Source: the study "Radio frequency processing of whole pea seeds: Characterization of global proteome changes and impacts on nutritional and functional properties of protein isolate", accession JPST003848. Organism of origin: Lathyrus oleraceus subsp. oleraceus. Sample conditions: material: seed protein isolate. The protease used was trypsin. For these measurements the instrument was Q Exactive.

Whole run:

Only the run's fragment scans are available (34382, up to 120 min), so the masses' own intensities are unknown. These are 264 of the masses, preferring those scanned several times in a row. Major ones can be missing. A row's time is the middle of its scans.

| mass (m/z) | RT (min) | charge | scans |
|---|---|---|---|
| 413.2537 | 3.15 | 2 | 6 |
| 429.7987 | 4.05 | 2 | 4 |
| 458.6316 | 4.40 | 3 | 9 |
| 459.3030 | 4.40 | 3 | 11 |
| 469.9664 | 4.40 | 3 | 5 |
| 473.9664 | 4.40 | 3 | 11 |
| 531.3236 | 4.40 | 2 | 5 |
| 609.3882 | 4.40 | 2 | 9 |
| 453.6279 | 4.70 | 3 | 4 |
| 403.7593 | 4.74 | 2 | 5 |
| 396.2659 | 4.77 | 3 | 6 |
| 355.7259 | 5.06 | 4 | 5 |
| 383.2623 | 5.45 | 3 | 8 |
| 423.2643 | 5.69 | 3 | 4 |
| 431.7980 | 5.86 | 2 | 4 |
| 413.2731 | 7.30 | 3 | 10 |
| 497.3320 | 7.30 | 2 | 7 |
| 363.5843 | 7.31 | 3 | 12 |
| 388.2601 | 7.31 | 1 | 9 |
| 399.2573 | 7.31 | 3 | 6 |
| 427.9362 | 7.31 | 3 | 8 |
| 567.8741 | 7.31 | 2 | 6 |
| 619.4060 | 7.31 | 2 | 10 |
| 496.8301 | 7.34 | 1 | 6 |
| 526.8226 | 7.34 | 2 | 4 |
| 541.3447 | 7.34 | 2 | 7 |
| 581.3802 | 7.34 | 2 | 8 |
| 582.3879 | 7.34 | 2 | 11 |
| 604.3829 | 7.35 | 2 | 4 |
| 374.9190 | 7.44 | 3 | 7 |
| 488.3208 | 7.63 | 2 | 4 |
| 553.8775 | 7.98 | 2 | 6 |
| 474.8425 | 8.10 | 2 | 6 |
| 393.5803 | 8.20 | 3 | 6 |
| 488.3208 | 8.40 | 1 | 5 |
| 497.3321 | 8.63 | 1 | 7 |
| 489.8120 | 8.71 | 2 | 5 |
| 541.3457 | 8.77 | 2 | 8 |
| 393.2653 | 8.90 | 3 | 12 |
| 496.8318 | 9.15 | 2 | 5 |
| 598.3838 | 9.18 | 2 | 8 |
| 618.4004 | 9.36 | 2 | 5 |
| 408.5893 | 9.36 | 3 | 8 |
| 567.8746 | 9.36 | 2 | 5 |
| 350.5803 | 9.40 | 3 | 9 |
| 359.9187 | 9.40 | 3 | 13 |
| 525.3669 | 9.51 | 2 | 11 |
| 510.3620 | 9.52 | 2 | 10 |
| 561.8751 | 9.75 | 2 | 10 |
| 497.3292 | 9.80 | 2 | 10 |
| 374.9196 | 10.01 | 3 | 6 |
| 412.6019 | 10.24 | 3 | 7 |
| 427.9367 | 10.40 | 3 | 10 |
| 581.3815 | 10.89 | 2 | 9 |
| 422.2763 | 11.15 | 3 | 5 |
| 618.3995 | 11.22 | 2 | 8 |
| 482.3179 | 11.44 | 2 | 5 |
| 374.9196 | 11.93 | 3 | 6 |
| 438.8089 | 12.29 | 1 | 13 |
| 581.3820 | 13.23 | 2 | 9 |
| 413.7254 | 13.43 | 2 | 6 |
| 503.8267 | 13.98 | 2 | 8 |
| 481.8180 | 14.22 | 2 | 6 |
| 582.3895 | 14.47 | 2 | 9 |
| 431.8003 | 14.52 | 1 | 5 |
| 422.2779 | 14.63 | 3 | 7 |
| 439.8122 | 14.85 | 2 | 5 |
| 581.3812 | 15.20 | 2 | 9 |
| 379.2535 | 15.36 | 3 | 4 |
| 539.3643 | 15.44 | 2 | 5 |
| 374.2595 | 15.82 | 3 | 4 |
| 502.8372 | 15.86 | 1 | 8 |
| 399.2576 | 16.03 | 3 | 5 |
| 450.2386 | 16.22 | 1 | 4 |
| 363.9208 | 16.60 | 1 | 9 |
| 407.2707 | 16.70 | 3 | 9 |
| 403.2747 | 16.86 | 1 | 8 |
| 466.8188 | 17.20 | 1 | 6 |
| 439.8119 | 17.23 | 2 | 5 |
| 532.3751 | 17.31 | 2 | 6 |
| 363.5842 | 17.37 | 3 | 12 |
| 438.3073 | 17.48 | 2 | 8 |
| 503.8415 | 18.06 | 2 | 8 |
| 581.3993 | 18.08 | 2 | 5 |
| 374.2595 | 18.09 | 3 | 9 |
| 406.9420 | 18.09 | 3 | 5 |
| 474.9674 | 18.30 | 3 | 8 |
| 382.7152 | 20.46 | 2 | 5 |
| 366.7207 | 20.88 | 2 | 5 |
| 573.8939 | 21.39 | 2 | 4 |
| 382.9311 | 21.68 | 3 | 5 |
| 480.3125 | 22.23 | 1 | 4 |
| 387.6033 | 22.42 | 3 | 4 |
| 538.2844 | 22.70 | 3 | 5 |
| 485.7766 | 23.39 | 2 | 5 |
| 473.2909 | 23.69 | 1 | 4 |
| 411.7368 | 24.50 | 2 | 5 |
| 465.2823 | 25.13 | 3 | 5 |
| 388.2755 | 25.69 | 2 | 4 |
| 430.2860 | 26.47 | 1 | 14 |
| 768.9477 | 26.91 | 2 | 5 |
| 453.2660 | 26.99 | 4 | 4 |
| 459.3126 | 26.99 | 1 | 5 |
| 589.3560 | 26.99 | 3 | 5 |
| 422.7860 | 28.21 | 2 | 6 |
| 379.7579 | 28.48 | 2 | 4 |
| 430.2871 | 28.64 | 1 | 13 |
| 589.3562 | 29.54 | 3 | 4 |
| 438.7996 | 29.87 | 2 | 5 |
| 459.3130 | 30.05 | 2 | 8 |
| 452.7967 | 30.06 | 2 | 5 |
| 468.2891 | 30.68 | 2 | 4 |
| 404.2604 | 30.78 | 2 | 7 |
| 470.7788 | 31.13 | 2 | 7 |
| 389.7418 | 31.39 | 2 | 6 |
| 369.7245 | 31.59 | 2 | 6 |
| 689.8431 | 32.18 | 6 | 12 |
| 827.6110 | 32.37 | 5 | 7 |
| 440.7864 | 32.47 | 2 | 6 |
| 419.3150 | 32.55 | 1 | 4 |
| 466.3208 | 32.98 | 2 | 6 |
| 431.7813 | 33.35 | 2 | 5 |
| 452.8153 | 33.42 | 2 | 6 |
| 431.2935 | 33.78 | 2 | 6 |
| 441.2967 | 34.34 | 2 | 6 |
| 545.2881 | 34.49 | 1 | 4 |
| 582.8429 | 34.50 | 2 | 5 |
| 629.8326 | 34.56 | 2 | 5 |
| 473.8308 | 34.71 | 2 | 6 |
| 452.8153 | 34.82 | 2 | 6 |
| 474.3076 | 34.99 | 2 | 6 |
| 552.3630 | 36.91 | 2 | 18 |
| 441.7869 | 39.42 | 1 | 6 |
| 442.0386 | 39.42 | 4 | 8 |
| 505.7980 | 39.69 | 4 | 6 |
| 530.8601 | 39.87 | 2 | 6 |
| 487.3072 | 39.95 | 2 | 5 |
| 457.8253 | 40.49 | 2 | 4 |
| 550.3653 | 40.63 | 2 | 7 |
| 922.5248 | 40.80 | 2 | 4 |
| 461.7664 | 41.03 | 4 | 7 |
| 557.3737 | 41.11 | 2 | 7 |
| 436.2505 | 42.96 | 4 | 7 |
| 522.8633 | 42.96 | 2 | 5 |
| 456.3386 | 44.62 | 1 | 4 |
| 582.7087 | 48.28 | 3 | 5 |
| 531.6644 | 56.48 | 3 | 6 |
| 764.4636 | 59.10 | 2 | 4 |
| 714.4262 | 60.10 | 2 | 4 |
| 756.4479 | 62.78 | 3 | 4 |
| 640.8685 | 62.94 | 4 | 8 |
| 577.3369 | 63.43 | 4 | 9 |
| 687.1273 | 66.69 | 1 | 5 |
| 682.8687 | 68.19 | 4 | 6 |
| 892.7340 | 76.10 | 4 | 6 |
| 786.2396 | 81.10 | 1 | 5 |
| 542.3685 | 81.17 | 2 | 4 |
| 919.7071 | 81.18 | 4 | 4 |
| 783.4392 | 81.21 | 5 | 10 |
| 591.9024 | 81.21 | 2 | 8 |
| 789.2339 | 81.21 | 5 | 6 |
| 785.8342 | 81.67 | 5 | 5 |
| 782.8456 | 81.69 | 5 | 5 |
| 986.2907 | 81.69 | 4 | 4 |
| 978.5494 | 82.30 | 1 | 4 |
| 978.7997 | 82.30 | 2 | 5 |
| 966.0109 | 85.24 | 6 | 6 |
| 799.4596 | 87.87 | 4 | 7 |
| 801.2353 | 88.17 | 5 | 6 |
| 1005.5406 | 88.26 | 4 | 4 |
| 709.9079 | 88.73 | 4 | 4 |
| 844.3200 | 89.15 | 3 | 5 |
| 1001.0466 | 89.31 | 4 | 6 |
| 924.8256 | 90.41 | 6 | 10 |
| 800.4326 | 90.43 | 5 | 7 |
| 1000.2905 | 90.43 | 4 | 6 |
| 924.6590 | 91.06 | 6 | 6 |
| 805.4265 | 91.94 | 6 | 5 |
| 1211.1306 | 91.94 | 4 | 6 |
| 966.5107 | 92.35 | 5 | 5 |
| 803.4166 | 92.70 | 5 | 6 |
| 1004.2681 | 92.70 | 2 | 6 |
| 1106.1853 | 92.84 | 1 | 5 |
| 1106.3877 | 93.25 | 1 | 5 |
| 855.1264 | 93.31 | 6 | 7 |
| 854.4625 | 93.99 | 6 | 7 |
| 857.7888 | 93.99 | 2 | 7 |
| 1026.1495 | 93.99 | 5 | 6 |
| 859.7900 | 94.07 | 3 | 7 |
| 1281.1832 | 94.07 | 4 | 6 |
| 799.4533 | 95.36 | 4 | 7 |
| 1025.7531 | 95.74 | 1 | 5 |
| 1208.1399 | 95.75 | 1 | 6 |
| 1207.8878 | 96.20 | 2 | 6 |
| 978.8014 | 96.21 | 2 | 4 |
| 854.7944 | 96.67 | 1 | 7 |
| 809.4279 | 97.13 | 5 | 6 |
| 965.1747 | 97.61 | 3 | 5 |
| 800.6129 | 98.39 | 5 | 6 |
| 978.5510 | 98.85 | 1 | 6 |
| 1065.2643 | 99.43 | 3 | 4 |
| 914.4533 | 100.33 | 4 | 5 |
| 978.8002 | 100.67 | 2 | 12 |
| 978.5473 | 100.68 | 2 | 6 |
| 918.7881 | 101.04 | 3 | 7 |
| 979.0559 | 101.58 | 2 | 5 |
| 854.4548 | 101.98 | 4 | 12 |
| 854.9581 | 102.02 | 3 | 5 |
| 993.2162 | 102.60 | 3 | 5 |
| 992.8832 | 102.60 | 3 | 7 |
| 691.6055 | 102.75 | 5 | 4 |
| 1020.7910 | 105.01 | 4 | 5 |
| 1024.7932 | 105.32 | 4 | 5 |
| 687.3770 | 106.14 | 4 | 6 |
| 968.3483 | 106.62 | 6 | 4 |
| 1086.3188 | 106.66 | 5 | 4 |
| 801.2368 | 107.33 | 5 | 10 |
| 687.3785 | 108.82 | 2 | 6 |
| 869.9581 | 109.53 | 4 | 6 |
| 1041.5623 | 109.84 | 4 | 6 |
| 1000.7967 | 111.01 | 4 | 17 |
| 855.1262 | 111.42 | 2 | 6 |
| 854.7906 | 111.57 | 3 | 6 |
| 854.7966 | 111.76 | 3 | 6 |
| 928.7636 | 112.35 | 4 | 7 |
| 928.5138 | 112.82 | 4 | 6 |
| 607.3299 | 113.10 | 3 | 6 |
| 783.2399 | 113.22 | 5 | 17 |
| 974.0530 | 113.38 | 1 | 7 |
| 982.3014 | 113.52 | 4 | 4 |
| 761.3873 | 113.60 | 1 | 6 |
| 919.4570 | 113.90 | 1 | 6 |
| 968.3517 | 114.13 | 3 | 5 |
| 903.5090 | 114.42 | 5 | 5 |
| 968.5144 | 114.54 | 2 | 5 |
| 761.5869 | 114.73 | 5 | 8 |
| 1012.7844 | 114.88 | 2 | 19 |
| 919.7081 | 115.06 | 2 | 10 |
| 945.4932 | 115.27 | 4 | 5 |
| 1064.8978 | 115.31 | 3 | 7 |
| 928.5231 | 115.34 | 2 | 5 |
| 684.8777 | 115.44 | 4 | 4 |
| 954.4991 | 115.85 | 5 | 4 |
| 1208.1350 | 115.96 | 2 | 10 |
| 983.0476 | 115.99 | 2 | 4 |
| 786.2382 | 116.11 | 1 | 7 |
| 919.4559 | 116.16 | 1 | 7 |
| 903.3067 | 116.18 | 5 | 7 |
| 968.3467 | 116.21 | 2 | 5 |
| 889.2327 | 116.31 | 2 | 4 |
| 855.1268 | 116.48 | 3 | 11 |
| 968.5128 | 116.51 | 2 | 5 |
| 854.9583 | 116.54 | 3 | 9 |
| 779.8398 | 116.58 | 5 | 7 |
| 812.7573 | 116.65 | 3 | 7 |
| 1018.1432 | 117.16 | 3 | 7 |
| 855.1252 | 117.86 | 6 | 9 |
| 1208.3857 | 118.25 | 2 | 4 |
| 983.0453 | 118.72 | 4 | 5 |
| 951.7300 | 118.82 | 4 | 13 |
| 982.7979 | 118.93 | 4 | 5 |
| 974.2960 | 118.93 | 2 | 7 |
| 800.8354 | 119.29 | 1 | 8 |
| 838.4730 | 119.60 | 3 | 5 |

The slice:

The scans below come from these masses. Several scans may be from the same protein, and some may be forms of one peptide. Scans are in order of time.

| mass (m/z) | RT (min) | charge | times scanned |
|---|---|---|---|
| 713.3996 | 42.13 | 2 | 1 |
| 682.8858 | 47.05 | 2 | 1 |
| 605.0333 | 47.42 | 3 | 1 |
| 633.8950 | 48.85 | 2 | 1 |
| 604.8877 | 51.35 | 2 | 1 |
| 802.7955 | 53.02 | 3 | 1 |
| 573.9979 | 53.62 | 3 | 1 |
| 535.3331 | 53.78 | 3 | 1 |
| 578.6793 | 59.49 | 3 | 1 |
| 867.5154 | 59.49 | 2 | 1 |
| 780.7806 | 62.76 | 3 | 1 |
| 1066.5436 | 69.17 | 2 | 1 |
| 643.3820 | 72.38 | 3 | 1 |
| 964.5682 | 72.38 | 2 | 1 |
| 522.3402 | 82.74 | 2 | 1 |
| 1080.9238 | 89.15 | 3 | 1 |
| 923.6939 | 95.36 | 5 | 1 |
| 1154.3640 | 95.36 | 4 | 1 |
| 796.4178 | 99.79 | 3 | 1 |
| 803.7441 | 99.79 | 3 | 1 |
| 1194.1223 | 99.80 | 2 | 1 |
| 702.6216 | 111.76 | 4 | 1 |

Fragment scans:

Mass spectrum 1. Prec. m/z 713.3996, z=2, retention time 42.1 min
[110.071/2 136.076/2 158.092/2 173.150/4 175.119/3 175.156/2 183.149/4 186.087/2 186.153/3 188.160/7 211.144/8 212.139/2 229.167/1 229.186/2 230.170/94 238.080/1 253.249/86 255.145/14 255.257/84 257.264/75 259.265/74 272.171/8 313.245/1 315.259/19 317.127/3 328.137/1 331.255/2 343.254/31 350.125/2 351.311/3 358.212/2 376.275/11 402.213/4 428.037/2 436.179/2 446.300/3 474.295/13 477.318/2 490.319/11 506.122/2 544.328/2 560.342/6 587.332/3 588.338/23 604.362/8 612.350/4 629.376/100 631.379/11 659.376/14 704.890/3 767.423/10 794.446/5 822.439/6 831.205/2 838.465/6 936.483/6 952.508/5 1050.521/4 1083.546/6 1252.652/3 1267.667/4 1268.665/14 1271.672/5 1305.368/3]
First choice: (+229.16)-LMNAYNNK(+229.16)
Est. probability: 99%
Other possibilities: none in contention
Peak assignments: y1 = 376.275 | y2 = 490.319 | y3 = 604.362 | y4 = 767.423 | y5 = 838.465 | y6 = 952.508 | y7 = 1083.546 | b1 = 343.254 | b2 = 474.295 | b3 = 588.338 | b4 = 659.376 | b5 = 822.439 | b6 = 936.483 | b7 = 1050.521 | y3-NH3 = 587.332 | a1 = 315.259 | a2 = 446.300 | a3 = 560.342 | a4 = 631.379 | a5 = 794.446 | precursor-NH3(2+) = 704.890 | internal-MNA = 317.127 | Imm-Y = 136.076 | intact tag = 230.170

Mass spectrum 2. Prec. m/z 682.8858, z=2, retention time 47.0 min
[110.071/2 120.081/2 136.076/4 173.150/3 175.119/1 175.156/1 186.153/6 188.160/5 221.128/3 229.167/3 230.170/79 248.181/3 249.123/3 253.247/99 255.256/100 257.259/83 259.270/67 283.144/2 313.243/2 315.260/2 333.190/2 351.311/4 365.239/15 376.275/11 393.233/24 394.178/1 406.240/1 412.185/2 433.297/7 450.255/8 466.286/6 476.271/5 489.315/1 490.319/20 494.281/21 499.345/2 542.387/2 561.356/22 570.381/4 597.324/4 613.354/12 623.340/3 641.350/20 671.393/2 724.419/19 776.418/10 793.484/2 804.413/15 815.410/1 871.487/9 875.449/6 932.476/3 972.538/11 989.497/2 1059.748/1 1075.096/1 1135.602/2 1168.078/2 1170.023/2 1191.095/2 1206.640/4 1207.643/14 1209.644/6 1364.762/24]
First choice: (+229.16)-YTFYAGGK(+229.16)
Est. probability: 99%
Other possibilities: none in contention
Peak assignments: y1 = 376.275 | y2 = 433.297 | y3 = 490.319 | y4 = 561.356 | y5 = 724.419 | y6 = 871.487 | y7 = 972.538 | b1 = 393.233 | b2 = 494.281 | b3 = 641.350 | b4 = 804.413 | b5 = 875.449 | b6 = 932.476 | b7 = 989.497 | b2-H2O = 476.271 | b3-H2O = 623.340 | a1 = 365.239 | a2 = 466.286 | a3 = 613.354 | a4 = 776.418 | precursor = 1364.762 | internal-TFY-H2O = 394.178 | internal-TFY = 412.185 | Imm-F = 120.081 | Imm-Y = 136.076 | intact tag = 230.170

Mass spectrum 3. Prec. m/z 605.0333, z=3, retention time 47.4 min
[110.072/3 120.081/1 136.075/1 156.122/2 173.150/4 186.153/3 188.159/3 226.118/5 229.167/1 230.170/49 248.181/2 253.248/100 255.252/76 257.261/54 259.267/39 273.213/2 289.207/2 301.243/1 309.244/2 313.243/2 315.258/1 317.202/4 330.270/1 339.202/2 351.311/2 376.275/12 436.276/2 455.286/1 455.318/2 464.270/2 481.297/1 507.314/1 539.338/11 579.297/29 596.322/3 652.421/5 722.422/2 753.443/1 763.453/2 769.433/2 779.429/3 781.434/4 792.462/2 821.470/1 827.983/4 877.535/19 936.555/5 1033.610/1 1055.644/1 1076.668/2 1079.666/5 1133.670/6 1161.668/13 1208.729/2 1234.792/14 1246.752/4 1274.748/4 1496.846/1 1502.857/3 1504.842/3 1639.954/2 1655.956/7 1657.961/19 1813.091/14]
First choice: (+229.16)-SFDK(+229.16)PQIYK(+229.16)
Est. probability: 99%
Other possibilities: none in contention
Peak assignments: y1 = 376.275 | y2 = 539.338 | y3 = 652.421 | y5 = 877.535 | y6 = 1234.792 | b1 = 317.202 | b2 = 464.270 | b3 = 579.297 | b4 = 936.555 | b5 = 1033.610 | b6 = 1161.668 | b7 = 1274.748 | y4-NH3 = 763.453 | a1 = 289.207 | a2 = 436.276 | a6 = 1133.670 | a7 = 1246.752 | precursor = 1813.091 | internal-PQI = 339.202 | Imm-F = 120.081 | Imm-Y = 136.075 | intact tag = 230.170

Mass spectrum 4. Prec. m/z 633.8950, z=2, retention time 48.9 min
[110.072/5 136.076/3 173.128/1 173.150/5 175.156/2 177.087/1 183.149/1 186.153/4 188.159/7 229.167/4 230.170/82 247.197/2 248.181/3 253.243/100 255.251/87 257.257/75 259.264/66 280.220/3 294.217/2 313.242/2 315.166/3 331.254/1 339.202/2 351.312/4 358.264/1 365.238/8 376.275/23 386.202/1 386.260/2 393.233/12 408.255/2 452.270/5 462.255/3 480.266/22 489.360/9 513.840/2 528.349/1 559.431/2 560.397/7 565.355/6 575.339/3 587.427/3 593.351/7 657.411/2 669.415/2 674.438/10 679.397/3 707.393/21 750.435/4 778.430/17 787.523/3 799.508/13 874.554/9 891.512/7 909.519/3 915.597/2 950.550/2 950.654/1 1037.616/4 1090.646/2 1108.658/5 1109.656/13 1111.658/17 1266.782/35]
First choice: (+229.16)-YSINALK(+229.16)
Est. probability: 99%
Other possibilities: none in contention
Peak assignments: y1 = 376.275 | y2 = 489.360 | y3 = 560.397 | y4 = 674.438 | y5 = 787.523 | y6 = 874.554 | b1 = 393.233 | b2 = 480.266 | b3 = 593.351 | b4 = 707.393 | b5 = 778.430 | b6 = 891.512 | y1-H2O = 358.264 | y4-NH3 = 657.411 | b2-H2O = 462.255 | b3-H2O = 575.339 | a1 = 365.238 | a2 = 452.270 | a3 = 565.355 | a4 = 679.397 | a5 = 750.435 | precursor = 1266.782 | internal-SIN = 315.166 | internal-SINA = 386.202 | Imm-Y = 136.076 | intact tag = 230.170

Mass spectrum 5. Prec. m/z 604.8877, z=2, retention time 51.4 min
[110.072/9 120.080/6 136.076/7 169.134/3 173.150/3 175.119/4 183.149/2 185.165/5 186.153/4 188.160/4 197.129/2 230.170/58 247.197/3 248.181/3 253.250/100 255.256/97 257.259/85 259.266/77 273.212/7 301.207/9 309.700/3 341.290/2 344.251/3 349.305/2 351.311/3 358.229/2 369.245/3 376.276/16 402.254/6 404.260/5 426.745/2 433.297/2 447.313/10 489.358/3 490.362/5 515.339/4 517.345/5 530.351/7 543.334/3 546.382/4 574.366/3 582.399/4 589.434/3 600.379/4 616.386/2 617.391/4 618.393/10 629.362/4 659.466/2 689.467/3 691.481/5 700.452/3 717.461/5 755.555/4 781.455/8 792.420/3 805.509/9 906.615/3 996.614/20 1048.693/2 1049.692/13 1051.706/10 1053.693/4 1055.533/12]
First choice: unidentified

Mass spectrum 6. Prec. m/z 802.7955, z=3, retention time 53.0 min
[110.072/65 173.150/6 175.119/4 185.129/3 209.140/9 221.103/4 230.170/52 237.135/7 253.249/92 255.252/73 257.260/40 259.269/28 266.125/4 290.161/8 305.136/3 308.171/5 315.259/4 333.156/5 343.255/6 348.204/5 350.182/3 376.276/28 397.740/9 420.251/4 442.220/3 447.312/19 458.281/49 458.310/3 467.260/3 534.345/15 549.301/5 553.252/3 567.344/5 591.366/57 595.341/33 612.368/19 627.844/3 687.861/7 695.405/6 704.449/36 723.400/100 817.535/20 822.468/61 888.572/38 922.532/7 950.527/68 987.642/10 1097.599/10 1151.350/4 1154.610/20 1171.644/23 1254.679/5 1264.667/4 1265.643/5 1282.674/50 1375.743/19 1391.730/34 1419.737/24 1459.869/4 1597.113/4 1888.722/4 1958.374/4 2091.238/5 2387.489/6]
First choice: (+229.16)-LDHQVQFGQHVALLGSAK(+229.16)
Est. probability: 99%
Other possibilities: none in contention
Peak assignments: y1 = 376.276 | y2 = 447.312 | y3 = 534.345 | y4 = 591.366 | y5 = 704.449 | y6 = 817.535 | y7 = 888.572 | y8 = 987.642 | b1 = 343.255 | b2 = 458.281 | b3 = 595.341 | b4 = 723.400 | b5 = 822.468 | b6 = 950.527 | b7 = 1097.599 | b7(2+) = 549.301 | b8 = 1154.610 | b9 = 1282.674 | b10 = 1419.737 | b9-H2O = 1264.667 | b9-NH3 = 1265.643 | a1 = 315.259 | a3 = 567.344 | a4 = 695.405 | a6 = 922.532 | a9 = 1254.679 | a10 = 1391.730 | internal-AL = 185.129 | internal-HV-CO = 209.140 | internal-HV = 237.135 | internal-HQ = 266.125 | internal-HVA = 308.171 | internal-QFG = 333.156 | Imm-H = 110.072 | intact tag = 230.170

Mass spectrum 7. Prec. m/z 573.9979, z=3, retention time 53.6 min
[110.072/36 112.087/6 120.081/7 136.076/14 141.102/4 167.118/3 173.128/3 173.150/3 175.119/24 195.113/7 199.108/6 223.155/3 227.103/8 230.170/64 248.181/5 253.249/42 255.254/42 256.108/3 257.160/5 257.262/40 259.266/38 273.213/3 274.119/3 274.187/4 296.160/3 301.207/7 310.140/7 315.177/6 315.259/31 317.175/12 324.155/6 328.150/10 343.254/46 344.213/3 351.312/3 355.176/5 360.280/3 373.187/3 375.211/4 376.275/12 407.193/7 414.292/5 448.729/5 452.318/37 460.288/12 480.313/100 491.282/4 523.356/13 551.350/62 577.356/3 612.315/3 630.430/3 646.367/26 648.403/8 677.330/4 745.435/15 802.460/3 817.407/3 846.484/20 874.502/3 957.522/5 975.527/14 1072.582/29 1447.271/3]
First choice: (+229.16)-IHAPPETVWSVVR
Est. probability: 99%
Other possibilities: none in contention
Peak assignments: y1 = 175.119 | y2 = 274.187 | y4 = 460.288 | y5 = 646.367 | y6 = 745.435 | y7 = 846.484 | y8 = 975.527 | y9 = 1072.582 | b1 = 343.254 | b2 = 480.313 | b3 = 551.350 | b4 = 648.403 | b6 = 874.502 | y2-NH3 = 257.160 | y5-NH3(2+) = 315.177 | a1 = 315.259 | a2 = 452.318 | a3 = 523.356 | internal-PP-CO = 167.118 | internal-PP = 195.113 | internal-PE-CO = 199.108 | internal-PE = 227.103 | internal-WS-H2O = 256.108 | internal-WS = 274.119 | internal-PET-H2O = 310.140 | internal-PPE = 324.155 | internal-PET = 328.150 | internal-VWS-H2O = 355.176 | internal-VWS = 373.187 | Imm-H = 110.072 | Imm-R-NH3 = 112.087 | intact tag = 230.170

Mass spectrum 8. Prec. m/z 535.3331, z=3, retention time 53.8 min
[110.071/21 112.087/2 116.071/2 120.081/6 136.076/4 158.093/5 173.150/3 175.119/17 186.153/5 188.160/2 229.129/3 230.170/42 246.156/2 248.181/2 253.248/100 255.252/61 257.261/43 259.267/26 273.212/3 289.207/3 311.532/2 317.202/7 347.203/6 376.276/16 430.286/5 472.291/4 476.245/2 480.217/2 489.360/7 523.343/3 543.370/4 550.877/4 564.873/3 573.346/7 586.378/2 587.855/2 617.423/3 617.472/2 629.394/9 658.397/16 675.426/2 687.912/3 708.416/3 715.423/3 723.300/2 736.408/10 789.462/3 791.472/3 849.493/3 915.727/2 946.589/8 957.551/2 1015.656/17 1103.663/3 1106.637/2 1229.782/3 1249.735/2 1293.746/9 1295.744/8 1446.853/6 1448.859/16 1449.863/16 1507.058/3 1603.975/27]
First choice: (+229.16)-SLLDK(+229.16)IETAR
Est. probability: 99%
Other possibilities: none in contention
Peak assignments: y1 = 175.119 | y2 = 246.156 | y3 = 347.203 | y4 = 476.245 | y6 = 946.589 | y8(2+) = 587.855 | b1 = 317.202 | b2 = 430.286 | b3 = 543.370 | b4 = 658.397 | b5 = 1015.656 | b6(2+) = 564.873 | b7(2+) = 629.394 | y1-NH3 = 158.093 | y2-NH3 = 229.129 | a1 = 289.207 | precursor = 1603.975 | Imm-R-NH3 = 112.087 | intact tag = 230.170

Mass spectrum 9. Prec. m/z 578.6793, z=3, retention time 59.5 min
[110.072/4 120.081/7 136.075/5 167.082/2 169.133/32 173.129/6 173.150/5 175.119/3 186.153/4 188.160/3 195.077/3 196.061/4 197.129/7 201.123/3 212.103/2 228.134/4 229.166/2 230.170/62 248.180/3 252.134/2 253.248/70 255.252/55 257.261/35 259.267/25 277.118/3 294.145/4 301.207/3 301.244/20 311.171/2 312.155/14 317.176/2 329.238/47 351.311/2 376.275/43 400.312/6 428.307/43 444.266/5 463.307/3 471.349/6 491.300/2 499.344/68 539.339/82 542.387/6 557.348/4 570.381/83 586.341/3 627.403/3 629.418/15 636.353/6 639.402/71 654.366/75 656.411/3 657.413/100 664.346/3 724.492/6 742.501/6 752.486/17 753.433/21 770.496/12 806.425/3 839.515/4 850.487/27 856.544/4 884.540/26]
First choice: (+229.16)-VVAASINPVDYK(+229.16)
Est. probability: 99%
Other possibilities: none in contention
Peak assignments: y1 = 376.275 | y2 = 539.339 | y3 = 654.366 | y4 = 753.433 | y5 = 850.487 | b1 = 329.238 | b2 = 428.307 | b3 = 499.344 | b4 = 570.381 | b5 = 657.413 | b6 = 770.496 | b7 = 884.540 | y3-H2O = 636.353 | b5-H2O = 639.402 | b6-H2O = 752.486 | a1 = 301.244 | a2 = 400.312 | a3 = 471.349 | a4 = 542.387 | a5 = 629.418 | a6 = 742.501 | a7 = 856.544 | internal-PV-CO = 169.133 | internal-SI-CO = 173.129 | internal-PV = 197.129 | internal-SI = 201.123 | internal-NP = 212.103 | internal-IN = 228.134 | internal-NPV = 311.171 | internal-PVD = 312.155 | Imm-Y = 136.075 | intact tag = 230.170

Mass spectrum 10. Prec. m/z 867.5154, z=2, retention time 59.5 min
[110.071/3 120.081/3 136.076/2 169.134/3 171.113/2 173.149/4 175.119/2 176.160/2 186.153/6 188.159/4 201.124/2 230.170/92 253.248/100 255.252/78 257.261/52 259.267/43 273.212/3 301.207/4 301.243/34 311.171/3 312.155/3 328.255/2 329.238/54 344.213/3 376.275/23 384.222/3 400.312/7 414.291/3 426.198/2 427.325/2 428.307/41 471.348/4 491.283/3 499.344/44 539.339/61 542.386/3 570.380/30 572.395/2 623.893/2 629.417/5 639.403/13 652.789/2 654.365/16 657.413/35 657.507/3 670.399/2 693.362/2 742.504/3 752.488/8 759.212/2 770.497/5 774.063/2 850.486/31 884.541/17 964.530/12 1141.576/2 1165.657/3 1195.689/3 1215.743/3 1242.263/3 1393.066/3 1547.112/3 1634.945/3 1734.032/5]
Same neutral mass as scan 9, at another charge and at about the same time. Recurring here: scan 9's b4, b5, b6, b7, y1, y2, y3 and y5.
First choice: (+229.16)-VVAASINPVDYK(+229.16)
Est. probability: 99%
Other possibilities: none in contention
Peak assignments: y1 = 376.275 | y2 = 539.339 | y3 = 654.365 | y5 = 850.486 | y6 = 964.530 | b1 = 329.238 | b2 = 428.307 | b3 = 499.344 | b4 = 570.380 | b5 = 657.413 | b6 = 770.497 | b7 = 884.541 | b10 = 1195.689 | b5-H2O = 639.403 | b6-H2O = 752.488 | a1 = 301.243 | a2 = 400.312 | a3 = 471.348 | a4 = 542.386 | a5 = 629.417 | a6 = 742.504 | internal-VA = 171.113 | internal-SI = 201.124 | internal-NPV = 311.171 | internal-PVD = 312.155 | internal-NPVD = 426.198 | Imm-Y = 136.076 | intact tag = 230.170

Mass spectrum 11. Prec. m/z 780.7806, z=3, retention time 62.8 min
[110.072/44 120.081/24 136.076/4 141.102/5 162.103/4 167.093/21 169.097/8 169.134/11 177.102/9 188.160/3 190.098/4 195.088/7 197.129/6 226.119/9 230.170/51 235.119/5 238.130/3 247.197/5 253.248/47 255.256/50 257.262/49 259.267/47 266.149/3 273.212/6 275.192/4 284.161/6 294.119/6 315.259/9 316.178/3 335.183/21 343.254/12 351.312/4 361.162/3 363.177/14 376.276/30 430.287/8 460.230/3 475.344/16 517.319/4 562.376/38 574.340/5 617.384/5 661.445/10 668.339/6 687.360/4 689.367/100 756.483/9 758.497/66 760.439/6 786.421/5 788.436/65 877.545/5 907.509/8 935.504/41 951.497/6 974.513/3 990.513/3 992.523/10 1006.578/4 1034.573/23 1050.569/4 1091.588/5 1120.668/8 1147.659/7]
First choice: unassigned

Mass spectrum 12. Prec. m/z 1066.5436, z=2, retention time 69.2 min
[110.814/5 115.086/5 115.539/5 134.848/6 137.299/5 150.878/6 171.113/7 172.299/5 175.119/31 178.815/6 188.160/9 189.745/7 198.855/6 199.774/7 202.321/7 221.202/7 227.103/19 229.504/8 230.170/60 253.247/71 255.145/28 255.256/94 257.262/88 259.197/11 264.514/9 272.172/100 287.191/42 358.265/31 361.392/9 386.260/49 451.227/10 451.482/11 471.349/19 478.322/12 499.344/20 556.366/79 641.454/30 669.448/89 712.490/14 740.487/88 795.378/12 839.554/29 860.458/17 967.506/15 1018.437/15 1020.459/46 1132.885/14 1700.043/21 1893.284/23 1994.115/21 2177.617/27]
First choice: no peptide assigned

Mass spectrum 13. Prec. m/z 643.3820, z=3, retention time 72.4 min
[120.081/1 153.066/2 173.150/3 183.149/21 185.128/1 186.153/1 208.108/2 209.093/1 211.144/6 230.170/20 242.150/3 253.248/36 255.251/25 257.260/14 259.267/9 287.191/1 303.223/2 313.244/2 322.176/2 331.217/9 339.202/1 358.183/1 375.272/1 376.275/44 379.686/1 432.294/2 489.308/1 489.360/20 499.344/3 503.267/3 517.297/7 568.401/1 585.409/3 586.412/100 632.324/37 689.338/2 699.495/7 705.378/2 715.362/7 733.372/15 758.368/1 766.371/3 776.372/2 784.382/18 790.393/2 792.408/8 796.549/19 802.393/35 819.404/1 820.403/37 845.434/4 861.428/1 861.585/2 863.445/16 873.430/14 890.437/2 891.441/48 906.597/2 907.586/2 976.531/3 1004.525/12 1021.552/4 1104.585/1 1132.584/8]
First choice: (+229.16)-TWDTSALQPLPLK(+229.16)
Est. probability: 99%
Other possibilities: none in contention
Peak assignments: y1 = 376.275 | y2 = 489.360 | y3 = 586.412 | y4 = 699.495 | y5 = 796.549 | b1 = 331.217 | b2 = 517.297 | b3 = 632.324 | b4 = 733.372 | b5 = 820.403 | b6 = 891.441 | b7 = 1004.525 | b8 = 1132.584 | y3-H2O = 568.401 | y6-NH3 = 907.586 | b4-H2O = 715.362 | b5-H2O = 802.393 | b6-H2O = 873.430 | a1 = 303.223 | a4 = 705.378 | a5 = 792.408 | a6 = 863.445 | a7 = 976.531 | a8 = 1104.585 | internal-PL-CO = 183.149 | internal-AL = 185.128 | internal-PL = 211.144 | internal-LQ = 242.150 | internal-LQP = 339.202 | intact tag = 230.170

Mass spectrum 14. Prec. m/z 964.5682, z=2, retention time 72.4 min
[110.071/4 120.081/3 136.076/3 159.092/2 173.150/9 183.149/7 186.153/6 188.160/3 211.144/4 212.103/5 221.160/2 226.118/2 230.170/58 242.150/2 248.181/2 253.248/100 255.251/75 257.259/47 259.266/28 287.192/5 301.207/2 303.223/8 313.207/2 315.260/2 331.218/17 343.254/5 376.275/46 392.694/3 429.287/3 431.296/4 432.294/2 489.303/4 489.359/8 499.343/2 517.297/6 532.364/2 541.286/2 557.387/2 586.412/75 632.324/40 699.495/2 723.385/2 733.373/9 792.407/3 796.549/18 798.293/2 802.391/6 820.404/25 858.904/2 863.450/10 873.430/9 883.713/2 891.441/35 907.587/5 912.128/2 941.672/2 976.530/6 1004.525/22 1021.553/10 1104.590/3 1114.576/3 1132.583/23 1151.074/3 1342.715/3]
Same neutral mass as scan 13, in a different charge state and at about the same time. The peaks in common include that scan's b6, b7, b8, y1, y2, y3, y4 and y5.
First choice: (+229.16)-TWDTSALQPLPLK(+229.16)
Est. probability: 99%
Other possibilities: none in contention
Peak assignments: y1 = 376.275 | y2 = 489.359 | y3 = 586.412 | y4 = 699.495 | y5 = 796.549 | b1 = 331.218 | b2 = 517.297 | b3 = 632.324 | b4 = 733.373 | b5 = 820.404 | b6 = 891.441 | b7 = 1004.525 | b8 = 1132.583 | b10 = 1342.715 | y6-NH3 = 907.587 | b5-H2O = 802.391 | b6-H2O = 873.430 | b8-H2O = 1114.576 | a1 = 303.223 | a2 = 489.303 | a5 = 792.407 | a6 = 863.450 | a7 = 976.530 | a8 = 1104.590 | internal-PL-CO = 183.149 | internal-PL = 211.144 | internal-QP = 226.118 | internal-LQ = 242.150 | Imm-W = 159.092 | intact tag = 230.170

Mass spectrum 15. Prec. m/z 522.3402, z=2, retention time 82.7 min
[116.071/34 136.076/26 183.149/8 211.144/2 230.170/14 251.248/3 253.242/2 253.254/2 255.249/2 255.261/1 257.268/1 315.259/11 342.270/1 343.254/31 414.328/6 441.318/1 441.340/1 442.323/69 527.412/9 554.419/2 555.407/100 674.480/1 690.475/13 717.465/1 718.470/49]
First choice: (+229.16)-IVIYPIP
Est. probability: 95%
Other possibilities: none in contention
Peak assignments: y1 = 116.071 | b1 = 343.254 | b2 = 442.323 | b3 = 555.407 | b4 = 718.470 | y2-H2O = 211.144 | a1 = 315.259 | a2 = 414.328 | a3 = 527.412 | a4 = 690.475 | Imm-Y = 136.076 | intact tag = 230.170

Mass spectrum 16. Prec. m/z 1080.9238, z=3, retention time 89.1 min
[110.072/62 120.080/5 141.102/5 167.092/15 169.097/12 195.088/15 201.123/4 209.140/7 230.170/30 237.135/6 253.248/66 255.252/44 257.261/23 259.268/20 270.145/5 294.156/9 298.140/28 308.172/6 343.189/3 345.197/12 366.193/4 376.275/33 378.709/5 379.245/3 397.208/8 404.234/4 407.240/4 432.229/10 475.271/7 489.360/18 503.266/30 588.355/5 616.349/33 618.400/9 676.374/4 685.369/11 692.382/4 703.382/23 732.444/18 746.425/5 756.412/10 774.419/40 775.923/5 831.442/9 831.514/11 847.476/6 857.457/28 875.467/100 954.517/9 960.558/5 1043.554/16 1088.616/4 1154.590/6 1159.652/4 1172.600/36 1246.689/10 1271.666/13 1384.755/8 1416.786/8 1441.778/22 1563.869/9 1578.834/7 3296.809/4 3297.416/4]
First choice: (+229.16)-DSAISATPAEVLGHVFGLSAQEVNELK(+229.16)
Est. probability: 75%
Other possibilities: something else (prob. 25%)
Peak assignments: y1 = 376.275 | y2 = 489.360 | y3 = 618.400 | y4 = 732.444 | y5 = 831.514 | y6 = 960.558 | y7 = 1088.616 | y8 = 1159.652 | y9 = 1246.689 | y11 = 1416.786 | y12 = 1563.869 | b1 = 345.197 | b2 = 432.229 | b3 = 503.266 | b4 = 616.349 | b5 = 703.382 | b6 = 774.419 | b7 = 875.467 | b9 = 1043.554 | b10 = 1172.600 | b11 = 1271.666 | b12 = 1384.755 | b13 = 1441.778 | b14 = 1578.834 | b5-H2O = 685.369 | b6-H2O = 756.412 | b7-H2O = 857.457 | b8-H2O = 954.517 | b10-H2O = 1154.590 | a2 = 404.234 | a3 = 475.271 | a4 = 588.355 | a6 = 746.425 | a7 = 847.476 | internal-PA-CO = 141.102 | internal-GH-CO = 167.092 | internal-PA = 169.097 | internal-GH = 195.088 | internal-IS = 201.123 | internal-HV-CO = 209.140 | internal-HV = 237.135 | internal-ATP = 270.145 | internal-GHV = 294.156 | internal-PAE = 298.140 | internal-LGH = 308.172 | internal-PAEV = 397.208 | internal-VLGH = 407.240 | Imm-H = 110.072 | Imm-F = 120.080 | intact tag = 230.170

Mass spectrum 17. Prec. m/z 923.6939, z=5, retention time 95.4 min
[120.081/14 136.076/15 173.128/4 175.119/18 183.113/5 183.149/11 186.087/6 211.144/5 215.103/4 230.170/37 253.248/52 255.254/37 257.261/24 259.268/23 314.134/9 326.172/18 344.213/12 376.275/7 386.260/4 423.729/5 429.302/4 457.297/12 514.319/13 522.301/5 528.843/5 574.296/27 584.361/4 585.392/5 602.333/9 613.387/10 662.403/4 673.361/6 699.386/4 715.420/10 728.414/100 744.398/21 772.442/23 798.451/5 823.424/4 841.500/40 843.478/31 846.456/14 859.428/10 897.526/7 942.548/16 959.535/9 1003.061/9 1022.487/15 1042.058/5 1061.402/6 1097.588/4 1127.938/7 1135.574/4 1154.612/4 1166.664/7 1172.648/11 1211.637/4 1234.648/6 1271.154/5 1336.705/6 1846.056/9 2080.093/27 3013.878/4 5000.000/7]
First choice: (+229.16)-NLGVDLPIDYTK(+229.16)ENFEDLPEK(+229.16)FDVIYDAVGQVDR
Est. probability: 99%
Other possibilities: none in contention
Peak assignments: y1 = 175.119 | y5 = 574.296 | y6 = 673.361 | y7 = 744.398 | y8 = 859.428 | y9 = 1022.487 | y10 = 1135.574 | y11 = 1234.648 | y16 = 2080.093 | y18(2+) = 1154.612 | b1 = 344.213 | b2 = 457.297 | b3 = 514.319 | b4 = 613.387 | b5 = 728.414 | b6 = 841.500 | b9 = 1166.664 | b17(2+) = 1211.637 | a2 = 429.302 | a4 = 585.392 | internal-LP-CO = 183.149 | internal-GQ = 186.087 | internal-LP = 211.144 | internal-VD = 215.103 | internal-DLP = 326.172 | internal-PEK(+229.16) = 584.361 | internal-PEK(+229.16)FD = 846.456 | Imm-F = 120.081 | Imm-Y = 136.076 | intact tag = 230.170

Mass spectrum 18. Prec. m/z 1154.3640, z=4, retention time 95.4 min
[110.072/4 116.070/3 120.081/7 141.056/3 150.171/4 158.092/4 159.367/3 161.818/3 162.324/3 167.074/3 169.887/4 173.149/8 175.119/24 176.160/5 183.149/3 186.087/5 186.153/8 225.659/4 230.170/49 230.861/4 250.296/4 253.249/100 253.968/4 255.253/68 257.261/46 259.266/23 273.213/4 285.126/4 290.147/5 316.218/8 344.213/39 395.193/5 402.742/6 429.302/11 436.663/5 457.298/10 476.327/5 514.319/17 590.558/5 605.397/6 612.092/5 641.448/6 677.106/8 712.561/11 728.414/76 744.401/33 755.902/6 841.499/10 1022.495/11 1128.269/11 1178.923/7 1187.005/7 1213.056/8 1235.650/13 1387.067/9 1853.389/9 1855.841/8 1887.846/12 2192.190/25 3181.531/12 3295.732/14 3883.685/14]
The same neutral mass as scan 17, at another charge and at about the same time. The peaks in common include scan 17's b1, b2, b3, b5, b6, y1, y7 and y9.
First choice: (+229.16)-NLGVDLPIDYTK(+229.16)ENFEDLPEK(+229.16)FDVIYDAVGQVDR
Est. probability: 90%
Other possibilities: none in contention
Peak assignments: y1 = 175.119 | y2 = 290.147 | y7 = 744.401 | y9 = 1022.495 | b1 = 344.213 | b2 = 457.298 | b3 = 514.319 | b5 = 728.414 | b6 = 841.499 | y1-NH3 = 158.092 | a1 = 316.218 | a2 = 429.302 | Imm-F = 120.081 | intact tag = 230.170

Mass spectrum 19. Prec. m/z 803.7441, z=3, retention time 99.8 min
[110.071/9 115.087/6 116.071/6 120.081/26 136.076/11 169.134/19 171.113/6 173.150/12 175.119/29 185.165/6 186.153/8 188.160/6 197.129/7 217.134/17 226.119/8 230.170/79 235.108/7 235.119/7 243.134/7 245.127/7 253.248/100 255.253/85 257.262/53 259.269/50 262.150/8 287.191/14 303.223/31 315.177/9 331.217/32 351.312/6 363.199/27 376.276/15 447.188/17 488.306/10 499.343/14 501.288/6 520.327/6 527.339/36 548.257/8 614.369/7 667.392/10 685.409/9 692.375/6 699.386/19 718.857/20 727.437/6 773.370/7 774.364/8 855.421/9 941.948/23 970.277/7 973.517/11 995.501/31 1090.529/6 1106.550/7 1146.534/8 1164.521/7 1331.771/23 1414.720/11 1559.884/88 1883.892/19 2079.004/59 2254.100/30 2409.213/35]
First choice: (+229.16)-TPVPFSDVIEAFSYLETSR and a sodium ion in place of a proton (+21.982 Da), position not fixed by the fragments
Est. probability: 40%
Other possibilities: something else (prob. 60%)
Peak assignments: y1 = 175.119 | y2 = 262.150 | y3 = 363.199 | y7 = 855.421 | y12 = 1414.720 | y16(2+) = 941.948 | y18 = 2079.004 | b1 = 331.217 | b3 = 527.339 | b7 = 995.501 | y2-NH3 = 245.127 | a1 = 303.223 | a3 = 499.343 | precursor = 2409.213 | Imm-F = 120.081 | Imm-Y = 136.076 | intact tag = 230.170

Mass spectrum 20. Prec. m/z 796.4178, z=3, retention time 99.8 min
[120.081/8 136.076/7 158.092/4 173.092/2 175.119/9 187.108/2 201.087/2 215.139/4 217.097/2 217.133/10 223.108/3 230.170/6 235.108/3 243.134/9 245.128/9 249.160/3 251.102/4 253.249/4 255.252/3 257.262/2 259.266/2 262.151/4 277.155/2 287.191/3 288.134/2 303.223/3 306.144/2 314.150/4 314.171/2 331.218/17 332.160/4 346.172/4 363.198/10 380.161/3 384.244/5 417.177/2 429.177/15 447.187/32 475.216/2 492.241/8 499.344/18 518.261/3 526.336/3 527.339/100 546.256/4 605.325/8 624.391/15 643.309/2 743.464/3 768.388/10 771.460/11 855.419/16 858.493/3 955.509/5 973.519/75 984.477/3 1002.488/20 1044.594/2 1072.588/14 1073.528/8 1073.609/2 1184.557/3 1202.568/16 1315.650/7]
First choice: (+229.16)-TPVPFSDVIEAFSYLETSR
Est. probability: 99%
Other possibilities: none in contention
Peak assignments: y1 = 175.119 | y2 = 262.151 | y3 = 363.198 | y4 = 492.241 | y5 = 605.325 | y6 = 768.388 | y7 = 855.419 | y8 = 1002.488 | y9 = 1073.528 | y10 = 1202.568 | y11 = 1315.650 | b1 = 331.218 | b3 = 527.339 | b4 = 624.391 | b5 = 771.460 | b6 = 858.493 | b7 = 973.519 | b8 = 1072.588 | y1-NH3 = 158.092 | y3-NH3 = 346.172 | y4-NH3 = 475.216 | y8-H2O = 984.477 | y10-H2O = 1184.557 | b7-H2O = 955.509 | a1 = 303.223 | a3 = 499.344 | a5 = 743.464 | a8 = 1044.594 | internal-EA-CO = 173.092 | internal-EA = 201.087 | internal-IE-CO = 215.139 | internal-FS-H2O = 217.097 | internal-PF-CO = 217.133 | internal-SY-CO = 223.108 | internal-FS = 235.108 | internal-IE = 243.134 | internal-PF = 245.128 | internal-YL-CO = 249.160 | internal-SY = 251.102 | internal-YL = 277.155 | internal-AFS-H2O = 288.134 | internal-AFS = 306.144 | internal-PFS-H2O = 314.150 | internal-IEA = 314.171 | internal-PFS = 332.160 | internal-PFSD = 447.187 | internal-PFSDV = 546.256 | internal-PVPFSD = 643.309 | Imm-F = 120.081 | Imm-Y = 136.076 | intact tag = 230.170

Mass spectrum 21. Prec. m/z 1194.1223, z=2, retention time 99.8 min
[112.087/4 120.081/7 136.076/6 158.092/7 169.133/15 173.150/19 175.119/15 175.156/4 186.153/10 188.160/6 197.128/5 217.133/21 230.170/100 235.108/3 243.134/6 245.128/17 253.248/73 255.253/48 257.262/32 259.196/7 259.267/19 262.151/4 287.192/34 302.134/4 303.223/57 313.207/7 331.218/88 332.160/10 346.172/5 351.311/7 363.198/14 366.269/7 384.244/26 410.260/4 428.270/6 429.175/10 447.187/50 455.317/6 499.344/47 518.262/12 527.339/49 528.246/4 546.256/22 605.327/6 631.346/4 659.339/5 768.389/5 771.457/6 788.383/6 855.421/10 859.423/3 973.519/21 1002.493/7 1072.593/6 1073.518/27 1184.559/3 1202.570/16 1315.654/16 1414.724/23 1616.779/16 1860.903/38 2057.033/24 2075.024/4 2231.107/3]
The same neutral mass as scan 20, in a different charge state and at about the same time. Recurring here: scan 20's y3, y5, y6, y7, y8, y9, y10 and y11.
First choice: (+229.16)-TPVPFSDVIEAFSYLETSR
Est. probability: 99%
Other possibilities: none in contention
Peak assignments: y1 = 175.119 | y2 = 262.151 | y3 = 363.198 | y5 = 605.327 | y6 = 768.389 | y7 = 855.421 | y8 = 1002.493 | y9 = 1073.518 | y10 = 1202.570 | y11 = 1315.654 | y12 = 1414.724 | y14 = 1616.779 | y16 = 1860.903 | y18 = 2057.033 | b1 = 331.218 | b2 = 428.270 | b3 = 527.339 | b5 = 771.457 | b7 = 973.519 | b8 = 1072.593 | y1-NH3 = 158.092 | y3-NH3 = 346.172 | y10-H2O = 1184.559 | b2-H2O = 410.260 | a1 = 303.223 | a3 = 499.344 | internal-PV-CO = 169.133 | internal-PV = 197.128 | internal-PF-CO = 217.133 | internal-FS = 235.108 | internal-IE = 243.134 | internal-PF = 245.128 | internal-SDV = 302.134 | internal-PFS = 332.160 | internal-PFSD = 447.187 | internal-PFSDV = 546.256 | internal-PFSDVI = 659.339 | Imm-R-NH3 = 112.087 | Imm-F = 120.081 | Imm-Y = 136.076 | intact tag = 230.170

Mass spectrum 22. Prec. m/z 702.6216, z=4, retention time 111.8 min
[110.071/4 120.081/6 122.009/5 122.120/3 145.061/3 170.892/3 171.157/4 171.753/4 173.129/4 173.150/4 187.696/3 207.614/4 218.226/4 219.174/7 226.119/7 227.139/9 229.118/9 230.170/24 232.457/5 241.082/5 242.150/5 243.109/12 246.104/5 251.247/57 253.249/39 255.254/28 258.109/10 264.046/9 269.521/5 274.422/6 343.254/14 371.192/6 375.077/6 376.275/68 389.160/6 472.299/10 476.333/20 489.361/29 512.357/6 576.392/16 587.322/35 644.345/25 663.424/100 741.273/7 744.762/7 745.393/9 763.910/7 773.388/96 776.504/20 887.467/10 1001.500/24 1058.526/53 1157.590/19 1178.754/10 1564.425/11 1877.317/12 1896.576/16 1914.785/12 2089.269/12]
First choice: [+229.1629]-LEDGELDGVC[+45.9877]NQLQELISSLK[+229.1629]
Est. probability: 90%
Other possibilities: none in contention
Peak assignments: y1 = 376.275 | y2 = 489.361 | y3 = 576.392 | y4 = 663.424 | y5 = 776.504 | b1 = 343.254 | b2 = 472.299 | b3 = 587.322 | b4 = 644.345 | b5 = 773.388 | b7 = 1001.500 | b8 = 1058.526 | b9 = 1157.590 | a5 = 745.393 | internal-LD = 229.118 | internal-QL = 242.150 | internal-NQ = 243.109 | internal-QE = 258.109 | internal-C[+45.9877]N = 264.046 | internal-LQE = 371.192 | intact tag = 230.170

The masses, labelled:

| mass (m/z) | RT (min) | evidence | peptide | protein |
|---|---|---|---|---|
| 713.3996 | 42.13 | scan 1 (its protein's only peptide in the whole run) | (+229.16)-LMNAYNNK(+229.16) | HMG box domain-containing protein (A0A9D4Y281) (rests on one peptide) |
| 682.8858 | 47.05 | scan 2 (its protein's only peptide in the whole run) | (+229.16)-YTFYAGGK(+229.16) | Phytocyanin domain-containing protein (A0A9D4X463) (rests on one peptide) |
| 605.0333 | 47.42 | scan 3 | (+229.16)-SFDK(+229.16)PQIYK(+229.16) | Abscisic acid receptor pyl1 (A0A9D5BCH6) |
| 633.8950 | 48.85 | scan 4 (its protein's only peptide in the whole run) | (+229.16)-YSINALK(+229.16) | Carboxypeptidase (A0A9D4YLY8) (rests on one peptide) |
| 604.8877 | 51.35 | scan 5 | unlabelled | - |
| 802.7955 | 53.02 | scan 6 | (+229.16)-LDHQVQFGQHVALLGSAK(+229.16) | CBM20 domain-containing protein (A0A9D4WIK2) |
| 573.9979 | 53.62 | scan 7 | (+229.16)-IHAPPETVWSVVR | Abscisic acid receptor pyl1 (A0A9D5BCH6) |
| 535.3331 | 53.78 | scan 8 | (+229.16)-SLLDK(+229.16)IETAR | CBM20 domain-containing protein (A0A9D4WIK2) |
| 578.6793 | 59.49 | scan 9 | (+229.16)-VVAASINPVDYK(+229.16) | Enoyl reductase (ER) domain-containing protein (A0A9D5BI80) |
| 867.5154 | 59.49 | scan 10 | (+229.16)-VVAASINPVDYK(+229.16) | Enoyl reductase (ER) domain-containing protein (A0A9D5BI80) |
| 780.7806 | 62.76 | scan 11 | unlabelled | - |
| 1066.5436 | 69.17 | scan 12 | unlabelled | - |
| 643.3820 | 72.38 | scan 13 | (+229.16)-TWDTSALQPLPLK(+229.16) | CBM20 domain-containing protein (A0A9D4WIK2) |
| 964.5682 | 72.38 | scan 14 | (+229.16)-TWDTSALQPLPLK(+229.16) | CBM20 domain-containing protein (A0A9D4WIK2) |
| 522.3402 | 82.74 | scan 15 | (+229.16)-IVIYPIP | Enoyl reductase (ER) domain-containing protein (A0A9D5BI80) |
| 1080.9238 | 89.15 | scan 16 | (+229.16)-DSAISATPAEVLGHVFGLSAQEVNELK(+229.16) (uncertain) | - |
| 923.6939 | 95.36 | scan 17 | (+229.16)-NLGVDLPIDYTK(+229.16)ENFEDLPEK(+229.16)FDVIYDAVGQVDR | Enoyl reductase (ER) domain-containing protein (A0A9D5BI80) |
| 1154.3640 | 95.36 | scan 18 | (+229.16)-NLGVDLPIDYTK(+229.16)ENFEDLPEK(+229.16)FDVIYDAVGQVDR | Enoyl reductase (ER) domain-containing protein (A0A9D5BI80) |
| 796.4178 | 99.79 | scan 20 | (+229.16)-TPVPFSDVIEAFSYLETSR | Enoyl reductase (ER) domain-containing protein (A0A9D5BI80) |
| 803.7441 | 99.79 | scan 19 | (+229.16)-TPVPFSDVIEAFSYLETSR + a sodium ion in place of a proton (+21.982 Da) (site open) (only a guess) | Enoyl reductase (ER) domain-containing protein (A0A9D5BI80), if the peptide is right |
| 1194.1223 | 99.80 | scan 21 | (+229.16)-TPVPFSDVIEAFSYLETSR | Enoyl reductase (ER) domain-containing protein (A0A9D5BI80) |
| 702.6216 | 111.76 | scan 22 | [+229.1629]-LEDGELDGVC[+45.9877]NQLQELISSLK[+229.1629] | CBM20 domain-containing protein (A0A9D4WIK2) |

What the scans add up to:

- Scans 3 and 7: 2 peptides of Abscisic acid receptor pyl1 (KIW84_023948, A0A9D5BCH6). These scans cover residues 69-90 of its 219 residues.
- Scans 6, 8, 13, 14 and 22: 4 peptides of CBM20 domain-containing protein (KIW84_066600, A0A9D4WIK2). These scans cover residues 76-93, 230-242 and 910-940 of its 1172 residues.
- Scans 9, 10, 15, 17, 18, 20 and 21: 4 peptides of Enoyl reductase (ER) domain-containing protein (KIW84_012628, A0A9D5BI80). These scans cover residues 54-65, 212-245, 299-317 and 322-328 of its 328 residues. Scan 19 may belong here too.